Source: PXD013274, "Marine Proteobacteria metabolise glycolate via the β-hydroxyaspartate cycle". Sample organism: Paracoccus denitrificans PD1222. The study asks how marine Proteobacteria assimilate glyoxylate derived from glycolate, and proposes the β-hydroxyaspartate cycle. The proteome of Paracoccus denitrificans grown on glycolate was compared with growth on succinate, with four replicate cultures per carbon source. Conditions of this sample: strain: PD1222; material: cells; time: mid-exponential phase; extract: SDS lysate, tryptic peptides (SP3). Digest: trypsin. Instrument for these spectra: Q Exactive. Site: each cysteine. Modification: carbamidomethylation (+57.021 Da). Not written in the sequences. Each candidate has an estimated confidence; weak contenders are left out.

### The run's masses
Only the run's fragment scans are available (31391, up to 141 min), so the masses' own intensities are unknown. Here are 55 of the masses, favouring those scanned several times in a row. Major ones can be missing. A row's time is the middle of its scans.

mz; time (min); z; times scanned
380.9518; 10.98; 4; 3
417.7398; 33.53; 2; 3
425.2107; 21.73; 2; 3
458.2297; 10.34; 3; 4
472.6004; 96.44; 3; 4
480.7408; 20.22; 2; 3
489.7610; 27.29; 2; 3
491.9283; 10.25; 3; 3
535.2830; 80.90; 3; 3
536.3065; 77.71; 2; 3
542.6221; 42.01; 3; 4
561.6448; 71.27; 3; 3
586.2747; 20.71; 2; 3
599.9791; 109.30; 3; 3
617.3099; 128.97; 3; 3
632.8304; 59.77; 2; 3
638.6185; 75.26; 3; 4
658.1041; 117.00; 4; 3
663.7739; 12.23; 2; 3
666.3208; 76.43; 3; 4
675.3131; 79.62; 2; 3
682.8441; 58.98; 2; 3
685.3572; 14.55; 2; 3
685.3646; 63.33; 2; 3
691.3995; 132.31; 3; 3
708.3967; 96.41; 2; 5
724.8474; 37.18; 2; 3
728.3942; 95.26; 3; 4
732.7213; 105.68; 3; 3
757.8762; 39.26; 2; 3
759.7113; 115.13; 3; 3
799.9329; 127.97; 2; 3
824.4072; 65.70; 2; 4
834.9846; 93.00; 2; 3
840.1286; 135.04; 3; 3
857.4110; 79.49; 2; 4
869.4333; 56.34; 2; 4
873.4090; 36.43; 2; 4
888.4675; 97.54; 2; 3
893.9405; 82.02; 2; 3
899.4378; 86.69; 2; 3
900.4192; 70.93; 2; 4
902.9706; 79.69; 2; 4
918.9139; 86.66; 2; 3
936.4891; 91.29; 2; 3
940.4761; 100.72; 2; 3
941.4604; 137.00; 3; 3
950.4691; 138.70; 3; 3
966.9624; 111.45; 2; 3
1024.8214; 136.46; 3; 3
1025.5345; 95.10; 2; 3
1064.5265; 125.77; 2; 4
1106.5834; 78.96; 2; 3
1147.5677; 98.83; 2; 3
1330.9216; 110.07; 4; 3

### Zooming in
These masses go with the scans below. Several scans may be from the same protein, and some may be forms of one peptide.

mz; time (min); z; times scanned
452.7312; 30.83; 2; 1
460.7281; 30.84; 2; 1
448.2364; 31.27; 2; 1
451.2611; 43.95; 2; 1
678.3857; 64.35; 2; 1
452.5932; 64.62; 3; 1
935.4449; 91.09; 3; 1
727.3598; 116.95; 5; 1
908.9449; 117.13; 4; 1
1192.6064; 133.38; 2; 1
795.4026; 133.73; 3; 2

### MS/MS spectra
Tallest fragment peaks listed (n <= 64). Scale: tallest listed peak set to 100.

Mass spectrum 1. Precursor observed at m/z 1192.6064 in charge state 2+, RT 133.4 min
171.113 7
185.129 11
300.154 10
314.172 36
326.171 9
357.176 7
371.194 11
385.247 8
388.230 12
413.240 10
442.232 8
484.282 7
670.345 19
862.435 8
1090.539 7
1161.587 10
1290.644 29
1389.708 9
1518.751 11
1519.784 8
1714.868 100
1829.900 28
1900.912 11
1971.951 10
Proposed sequence: IAEVAADPVEVEAEVTEMIVNR
P(correct): 0.99
Source protein: 2-methylcitrate dehydratase (Pden_1348, A1B1Q8)
Ions assigned:
y3	388.23
y7	862.44
y9	1090.54
y10	1161.59
y11	1290.64
y12	1389.71
y13	1518.75
y15	1714.87
y16	1829.90
y17	1900.91
y18	1971.95
b2	185.13
b3	314.17
b4	413.24
b5	484.28
b7	670.35
a4	385.25
internal VA	171.11
internal AEV	300.15
internal PVE	326.17
internal VAAD	357.18
internal AEVA	371.19

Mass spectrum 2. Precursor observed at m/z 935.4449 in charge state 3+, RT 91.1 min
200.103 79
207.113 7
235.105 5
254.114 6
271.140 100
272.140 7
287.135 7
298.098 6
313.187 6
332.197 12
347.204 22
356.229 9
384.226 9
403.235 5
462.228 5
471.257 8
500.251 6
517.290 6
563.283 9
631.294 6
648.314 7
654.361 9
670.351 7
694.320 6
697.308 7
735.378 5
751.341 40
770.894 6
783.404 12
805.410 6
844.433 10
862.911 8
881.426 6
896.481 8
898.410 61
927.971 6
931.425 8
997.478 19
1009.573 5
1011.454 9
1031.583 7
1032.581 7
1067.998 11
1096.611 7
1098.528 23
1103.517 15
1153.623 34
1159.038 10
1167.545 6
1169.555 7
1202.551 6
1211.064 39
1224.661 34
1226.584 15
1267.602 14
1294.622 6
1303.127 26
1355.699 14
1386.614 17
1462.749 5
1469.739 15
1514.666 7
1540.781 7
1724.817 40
Proposed sequence: AQALSQALCHPLQCGATVFGMTDATR
P(correct): 0.99
Source protein: 2-methylcitrate dehydratase (Pden_1348, A1B1Q8)
Ions assigned:
y3	347.20
y4	462.23
y5	563.28
y6	694.32
y7	751.34
y8	898.41
y9	997.48
y10	1098.53
y11	1169.56
y12	1226.58
y13	1386.61
y14	1514.67
y16	1724.82
y16^2	862.91
y18^2	1011.45
y19^2	1068.00
y20^2	1103.52
y21^2	1167.55
y22^2	1211.06
y23^2	1267.60
y24^2	1303.13
b2	200.10
b3	271.14
b4	384.23
b5	471.26
b7	670.35
y21-NH3^2	1159.04
y22-NH3^2	1202.55
b3-NH3	254.11
a4	356.23
internal SQA	287.14
internal CH	298.10
internal QAL	313.19

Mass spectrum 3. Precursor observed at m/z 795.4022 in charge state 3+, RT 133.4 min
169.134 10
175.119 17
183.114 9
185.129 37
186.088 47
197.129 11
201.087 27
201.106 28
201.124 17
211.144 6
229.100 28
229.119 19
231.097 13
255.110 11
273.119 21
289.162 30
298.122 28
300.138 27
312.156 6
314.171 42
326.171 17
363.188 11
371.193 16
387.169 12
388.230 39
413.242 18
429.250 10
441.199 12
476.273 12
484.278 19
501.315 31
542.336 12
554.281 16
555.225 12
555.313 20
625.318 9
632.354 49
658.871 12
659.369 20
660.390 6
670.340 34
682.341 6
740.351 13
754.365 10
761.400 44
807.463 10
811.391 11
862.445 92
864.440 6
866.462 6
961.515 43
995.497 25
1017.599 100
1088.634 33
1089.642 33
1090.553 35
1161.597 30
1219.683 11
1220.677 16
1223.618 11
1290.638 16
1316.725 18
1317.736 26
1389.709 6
Same neutral mass as scan 1, in a different charge state and at about the same time. Recurring here: scan 1's b5, b7, y3, y7, y9, y10, y11 and y12.
Proposed sequence: IAEVAADPVEVEAEVTEMIVNR
P(correct): 0.99
Source protein: 2-methylcitrate dehydratase (Pden_1348, A1B1Q8)
Ions assigned:
y1	175.12
y2	289.16
y3	388.23
y4	501.32
y5	632.35
y6	761.40
y7	862.45
y8	961.52
y9	1090.55
y10	1161.60
y11	1290.64
y12	1389.71
b2	185.13
b3	314.17
b4	413.24
b5	484.28
b6	555.31
b7	670.34
b9	866.46
b10	995.50
b12	1223.62
internal PV-CO	169.13
internal VT-H2O	183.11
internal PV	197.13
internal AE	201.09
internal VT	201.12
internal EV	229.12
internal TE	231.10
internal DPV	312.16
internal PVE	326.17
internal AEVA	371.19
internal DPVE	441.20
internal PVEVE	554.28
internal PVEVEA	625.32

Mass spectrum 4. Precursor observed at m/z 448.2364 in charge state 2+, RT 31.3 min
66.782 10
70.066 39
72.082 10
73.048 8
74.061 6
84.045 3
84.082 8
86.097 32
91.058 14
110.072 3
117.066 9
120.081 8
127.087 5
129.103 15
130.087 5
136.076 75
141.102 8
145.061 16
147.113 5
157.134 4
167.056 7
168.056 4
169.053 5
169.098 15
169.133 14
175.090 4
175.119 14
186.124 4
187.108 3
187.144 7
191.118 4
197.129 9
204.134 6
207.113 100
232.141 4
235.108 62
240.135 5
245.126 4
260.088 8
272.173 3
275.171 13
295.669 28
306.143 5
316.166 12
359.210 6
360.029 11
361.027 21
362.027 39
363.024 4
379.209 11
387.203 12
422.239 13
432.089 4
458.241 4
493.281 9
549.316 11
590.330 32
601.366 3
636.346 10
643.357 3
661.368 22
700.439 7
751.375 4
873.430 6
Proposed sequence: AYAPAFAGK
P(correct): 0.99
Source protein: 2-methylcitrate dehydratase (Pden_1348, A1B1Q8)
Ions assigned:
y1	147.11
y2	204.13
y3	275.17
y4	422.24
y5	493.28
y6	590.33
y6^2	295.67
y7	661.37
b2	235.11
b3	306.14
y1-H2O	129.10
y1-NH3	130.09
y2-H2O	186.12
y2-NH3	187.11
a2	207.11
internal AP-CO	141.10
internal AP	169.10
internal APA	240.14
internal PAF	316.17
internal APAF	387.20
imm. P	70.07
imm. K-NH3	84.08
imm. F	120.08
imm. Y	136.08

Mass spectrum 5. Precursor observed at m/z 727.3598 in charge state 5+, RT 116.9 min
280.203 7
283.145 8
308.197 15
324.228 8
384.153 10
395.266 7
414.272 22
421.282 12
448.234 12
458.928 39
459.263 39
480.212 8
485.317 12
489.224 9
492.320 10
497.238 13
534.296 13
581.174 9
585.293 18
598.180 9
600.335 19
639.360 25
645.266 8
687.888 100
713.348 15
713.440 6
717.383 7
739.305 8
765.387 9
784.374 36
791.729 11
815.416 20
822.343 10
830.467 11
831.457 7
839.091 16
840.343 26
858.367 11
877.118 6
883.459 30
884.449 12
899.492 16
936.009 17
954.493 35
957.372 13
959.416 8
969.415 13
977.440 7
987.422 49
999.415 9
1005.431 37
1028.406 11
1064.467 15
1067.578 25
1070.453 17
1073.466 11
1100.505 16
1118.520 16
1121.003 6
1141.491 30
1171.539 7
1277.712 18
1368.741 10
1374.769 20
Proposed sequence: ELDFHDTFLAADYSHPGDNIPPILAVAQHCLR
P(correct): 0.99
Source protein: 2-methylcitrate dehydratase (Pden_1348, A1B1Q8)
Ions assigned:
y3	448.23
y4	585.29
y5	713.35
y7	883.46
y8	954.49
y9	1067.58
y9^2	534.30
y11	1277.71
y11^2	639.36
y12	1374.77
y12^2	687.89
y12^3	458.93
y17^2	936.01
y21^3	791.73
y22^3	815.42
y23^3	839.09
b7	858.37
b8	1005.43
b9	1118.52
b19^2	1073.47
b6-H2O	739.31
b7-H2O	840.34
b8-H2O	987.42
b9-H2O	1100.51
b10-H2O	1171.54
b19-H2O^2	1064.47
b20-H2O^2	1121.00
a8	977.44
internal IPP	308.20
internal PIL	324.23
internal PGDN	384.15
internal PILA	395.27
internal IPPI	421.28
internal PPILA	492.32
internal PGDNI	497.24
y12^3 M+1	459.26

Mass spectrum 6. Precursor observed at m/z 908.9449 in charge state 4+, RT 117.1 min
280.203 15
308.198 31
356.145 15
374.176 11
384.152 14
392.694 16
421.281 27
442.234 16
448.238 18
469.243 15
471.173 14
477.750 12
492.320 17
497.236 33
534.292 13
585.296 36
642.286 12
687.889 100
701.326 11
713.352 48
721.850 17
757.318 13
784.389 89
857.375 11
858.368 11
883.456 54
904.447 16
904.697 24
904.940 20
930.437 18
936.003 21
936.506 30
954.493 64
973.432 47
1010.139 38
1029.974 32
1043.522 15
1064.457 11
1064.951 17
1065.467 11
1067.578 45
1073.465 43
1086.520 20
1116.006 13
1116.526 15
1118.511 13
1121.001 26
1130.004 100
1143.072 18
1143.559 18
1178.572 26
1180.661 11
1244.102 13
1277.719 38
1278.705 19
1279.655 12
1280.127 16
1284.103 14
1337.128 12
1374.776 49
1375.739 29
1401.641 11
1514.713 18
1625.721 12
The same neutral mass as scan 5, at another charge and at about the same time. The peaks in common include scan 5's y7, y8, y9, y9^2, y11, y12, y12^2 and y17^2.
Proposed sequence: ELDFHDTFLAADYSHPGDNIPPILAVAQHCLR
P(correct): 0.99
Source protein: 2-methylcitrate dehydratase (Pden_1348, A1B1Q8)
Ions assigned:
y3	448.24
y4	585.30
y5	713.35
y6	784.39
y6^2	392.69
y7	883.46
y7^2	442.23
y8	954.49
y8^2	477.75
y9	1067.58
y9^2	534.29
y10	1180.66
y11	1277.72
y12	1374.78
y12^2	687.89
y17^2	936.00
y28^3	1043.52
b5	642.29
b6	757.32
b7	858.37
b9	1118.51
b14	1625.72
b19^2	1073.47
b20^2	1130.00
y8-NH3^2	469.24
y21-NH3^2	1178.57
b19-H2O^2	1064.46
b19-NH3^2	1064.95
b20-H2O^2	1121.00
p-H2O^4	904.45
p-NH3^4	904.70
internal IPP	308.20
internal PGDN	384.15
internal IPPI	421.28
internal PPILA	492.32
internal PGDNI	497.24
p-NH3^4 M+1	904.94
y17^2 M+1	936.51

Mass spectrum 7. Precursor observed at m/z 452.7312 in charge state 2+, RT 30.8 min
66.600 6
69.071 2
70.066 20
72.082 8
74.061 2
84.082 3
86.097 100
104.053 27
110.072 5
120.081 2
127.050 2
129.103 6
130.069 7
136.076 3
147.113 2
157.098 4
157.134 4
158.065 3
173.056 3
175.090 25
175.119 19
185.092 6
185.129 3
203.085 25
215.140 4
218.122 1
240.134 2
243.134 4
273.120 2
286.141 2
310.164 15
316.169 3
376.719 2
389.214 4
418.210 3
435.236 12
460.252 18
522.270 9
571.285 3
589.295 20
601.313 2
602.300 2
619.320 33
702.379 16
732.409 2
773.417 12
Proposed sequence: MAIEAVDR
P(correct): 0.99
Source protein: 2-methylcitrate dehydratase (Pden_1348, A1B1Q8)
Ions assigned:
y1	175.12
y3	389.21
y4	460.25
y5	589.30
y6	702.38
y7	773.42
b2	203.09
b3	316.17
y2-NH3	273.12
y5-H2O	571.29
a2	175.09
internal AI-CO	157.13
internal AI	185.13
internal IE-CO	215.14
internal IE	243.13
internal AVD	286.14
imm. V	72.08
imm. L/I	86.10
imm. M	104.05

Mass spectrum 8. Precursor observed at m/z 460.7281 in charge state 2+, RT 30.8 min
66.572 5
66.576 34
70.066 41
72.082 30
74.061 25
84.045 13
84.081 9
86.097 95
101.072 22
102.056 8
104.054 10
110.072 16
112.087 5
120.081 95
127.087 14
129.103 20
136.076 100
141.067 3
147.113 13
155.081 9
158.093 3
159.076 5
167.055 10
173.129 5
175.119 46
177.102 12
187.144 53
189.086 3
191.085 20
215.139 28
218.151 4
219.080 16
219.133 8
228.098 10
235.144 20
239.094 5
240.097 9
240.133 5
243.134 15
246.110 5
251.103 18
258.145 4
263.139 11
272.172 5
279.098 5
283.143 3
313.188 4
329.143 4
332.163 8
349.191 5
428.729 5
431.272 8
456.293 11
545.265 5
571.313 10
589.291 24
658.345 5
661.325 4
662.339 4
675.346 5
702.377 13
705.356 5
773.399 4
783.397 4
Compared with scan 7, this peptide measures about 15.99 Da heavier. The peaks in common include that scan's y1, y5 and y6. Shifted by that mass: scan 7's b2 to 219.08, b3 to 332.16.
Proposed sequence: M(ox)AIEAVDR
P(correct): 0.90
Source protein: 2-methylcitrate dehydratase (Pden_1348, A1B1Q8)
Ions assigned:
y1	175.12
y5	589.29
y6	702.38
b2	219.08
b3	332.16
y1-NH3	158.09
b2-CH4SO	155.08
a2	191.09
p-CH4SO^2	428.73
imm. V	72.08
imm. E-H2O	84.05
imm. L/I	86.10
imm. E	102.06
imm. M	104.05
imm. R-NH3	112.09

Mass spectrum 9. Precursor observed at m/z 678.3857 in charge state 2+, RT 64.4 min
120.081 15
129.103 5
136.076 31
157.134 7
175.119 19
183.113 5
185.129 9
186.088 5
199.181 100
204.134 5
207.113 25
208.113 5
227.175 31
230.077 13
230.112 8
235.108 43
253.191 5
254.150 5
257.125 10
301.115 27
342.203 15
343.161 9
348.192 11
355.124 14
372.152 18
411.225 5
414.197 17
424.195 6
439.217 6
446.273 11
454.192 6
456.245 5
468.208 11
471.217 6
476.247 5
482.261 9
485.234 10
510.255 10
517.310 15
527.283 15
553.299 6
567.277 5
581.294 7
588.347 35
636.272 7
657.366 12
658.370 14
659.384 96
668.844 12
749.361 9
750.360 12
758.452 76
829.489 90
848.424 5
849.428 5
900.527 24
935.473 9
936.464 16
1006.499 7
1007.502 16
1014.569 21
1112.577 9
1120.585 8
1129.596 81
Proposed sequence: IIDNAAVAAASLAR
P(correct): 0.99
Source protein: 2-methylcitrate dehydratase (Pden_1348, A1B1Q8)
Ions assigned:
y1	175.12
y4	446.27
y5	517.31
y6	588.35
y7	659.38
y8	758.45
y9	829.49
y10	900.53
y11	1014.57
y12	1129.60
b2	227.18
b3	342.20
b4	456.25
b5	527.28
y12-NH3	1112.58
b4-NH3	439.22
b5-NH3	510.26
b6-NH3	581.29
a2	199.18
internal LA-CO	157.13
internal LA	185.13
internal NA	186.09
internal DN	230.08
internal AAS	230.11
internal NAA	257.13
internal DNA	301.12
internal IDN	343.16
internal DNAA	372.15
internal IDNA	414.20
Apparently also in the isolation window: YALASVLCNSAGK, charge 2, m/z 677.35; its peaks: y2 204.13, b2 235.11, b3 348.19, y5 476.25, y7 749.36, y8 848.42, y10 1006.50

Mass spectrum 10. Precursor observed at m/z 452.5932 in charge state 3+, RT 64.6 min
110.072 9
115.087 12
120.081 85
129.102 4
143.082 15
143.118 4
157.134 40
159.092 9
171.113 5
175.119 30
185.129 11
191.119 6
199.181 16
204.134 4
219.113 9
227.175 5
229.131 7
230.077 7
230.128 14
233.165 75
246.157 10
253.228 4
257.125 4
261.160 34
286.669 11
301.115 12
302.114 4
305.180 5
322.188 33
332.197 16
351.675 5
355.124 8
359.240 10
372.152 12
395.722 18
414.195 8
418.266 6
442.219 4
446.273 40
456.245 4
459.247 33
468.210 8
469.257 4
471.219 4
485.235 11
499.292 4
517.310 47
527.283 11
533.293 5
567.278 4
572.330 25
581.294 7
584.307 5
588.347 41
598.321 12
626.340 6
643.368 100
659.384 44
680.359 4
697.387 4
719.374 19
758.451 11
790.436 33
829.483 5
Same neutral mass as scan 9, at another charge and at about the same time. Shared peaks include scan 9's b5, y1, y4, y5, y6, y7, y8 and y9.
Proposed sequence: IIDNAAVAAASLAR
P(correct): 0.99
Source protein: 2-methylcitrate dehydratase (Pden_1348, A1B1Q8)
Ions assigned:
y1	175.12
y2	246.16
y3	359.24
y4	446.27
y5	517.31
y6	588.35
y7	659.38
y8	758.45
y9	829.48
b2	227.18
b4	456.25
b5	527.28
b6	598.32
b7	697.39
y2-NH3	229.13
b6-NH3	581.29
b7-NH3	680.36
a2	199.18
internal NAA	257.13
internal DNA	301.12
internal DNAA	372.15
Apparently also in the isolation window: LFALHFR, charge 2, m/z 452.26; its peaks: b2 261.16, y2 322.19, b3 332.20, y3 459.25, y4 572.33, y5 643.37, y6 790.44

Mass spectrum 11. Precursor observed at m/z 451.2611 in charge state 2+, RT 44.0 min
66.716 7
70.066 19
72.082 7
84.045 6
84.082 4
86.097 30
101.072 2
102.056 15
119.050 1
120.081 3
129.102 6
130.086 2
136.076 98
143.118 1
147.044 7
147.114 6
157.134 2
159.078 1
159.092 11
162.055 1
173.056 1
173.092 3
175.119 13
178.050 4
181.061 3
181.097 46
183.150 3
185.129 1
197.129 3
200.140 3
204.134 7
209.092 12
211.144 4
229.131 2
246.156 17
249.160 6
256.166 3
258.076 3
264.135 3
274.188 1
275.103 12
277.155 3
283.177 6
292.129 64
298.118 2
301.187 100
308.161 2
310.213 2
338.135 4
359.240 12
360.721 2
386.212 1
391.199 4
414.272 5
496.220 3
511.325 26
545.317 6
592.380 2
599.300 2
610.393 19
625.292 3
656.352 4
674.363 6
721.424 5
Proposed sequence: YQVPLPGK
P(correct): 0.99
Source protein: 2-methylcitrate dehydratase (Pden_1348, A1B1Q8)
Ions assigned:
y1	147.11
y2	204.13
y3	301.19
y4	414.27
y5	511.33
y5^2	256.17
y6	610.39
b2	292.13
b3	391.20
y1-H2O	129.10
y1-NH3	130.09
y3-H2O	283.18
y7-NH3	721.42
b2-NH3	275.10
a2	264.14
internal PL-CO	183.15
internal VP	197.13
internal PL	211.14
internal VPL	310.21
imm. P	70.07
imm. V	72.08
imm. Q-NH3	84.05
imm. K-NH3	84.08
imm. L/I	86.10
imm. Q	101.07
imm. Y	136.08

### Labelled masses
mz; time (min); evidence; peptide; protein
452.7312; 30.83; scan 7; MAIEAVDR; 2-methylcitrate dehydratase (A1B1Q8)
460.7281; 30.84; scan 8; M(ox)AIEAVDR; 2-methylcitrate dehydratase (A1B1Q8)
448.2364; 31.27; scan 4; AYAPAFAGK; 2-methylcitrate dehydratase (A1B1Q8)
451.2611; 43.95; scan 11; YQVPLPGK; 2-methylcitrate dehydratase (A1B1Q8)
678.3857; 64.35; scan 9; IIDNAAVAAASLAR; 2-methylcitrate dehydratase (A1B1Q8)
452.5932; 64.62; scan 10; IIDNAAVAAASLAR; 2-methylcitrate dehydratase (A1B1Q8)
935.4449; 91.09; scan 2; AQALSQALCHPLQCGATVFGMTDATR; 2-methylcitrate dehydratase (A1B1Q8)
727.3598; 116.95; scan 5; ELDFHDTFLAADYSHPGDNIPPILAVAQHCLR; 2-methylcitrate dehydratase (A1B1Q8)
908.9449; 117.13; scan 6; ELDFHDTFLAADYSHPGDNIPPILAVAQHCLR; 2-methylcitrate dehydratase (A1B1Q8)
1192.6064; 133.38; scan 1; IAEVAADPVEVEAEVTEMIVNR; 2-methylcitrate dehydratase (A1B1Q8)
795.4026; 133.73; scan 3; IAEVAADPVEVEAEVTEMIVNR; 2-methylcitrate dehydratase (A1B1Q8)

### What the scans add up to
- Scans 1, 2, 3, 4, 5, 6, 7, 8, 9, 10 and 11: 7 peptides of 2-methylcitrate dehydratase (Pden_1348, A1B1Q8). These scans cover residues 25-60, 68-93, 109-140, 222-238 and 268-275 of its 507 residues.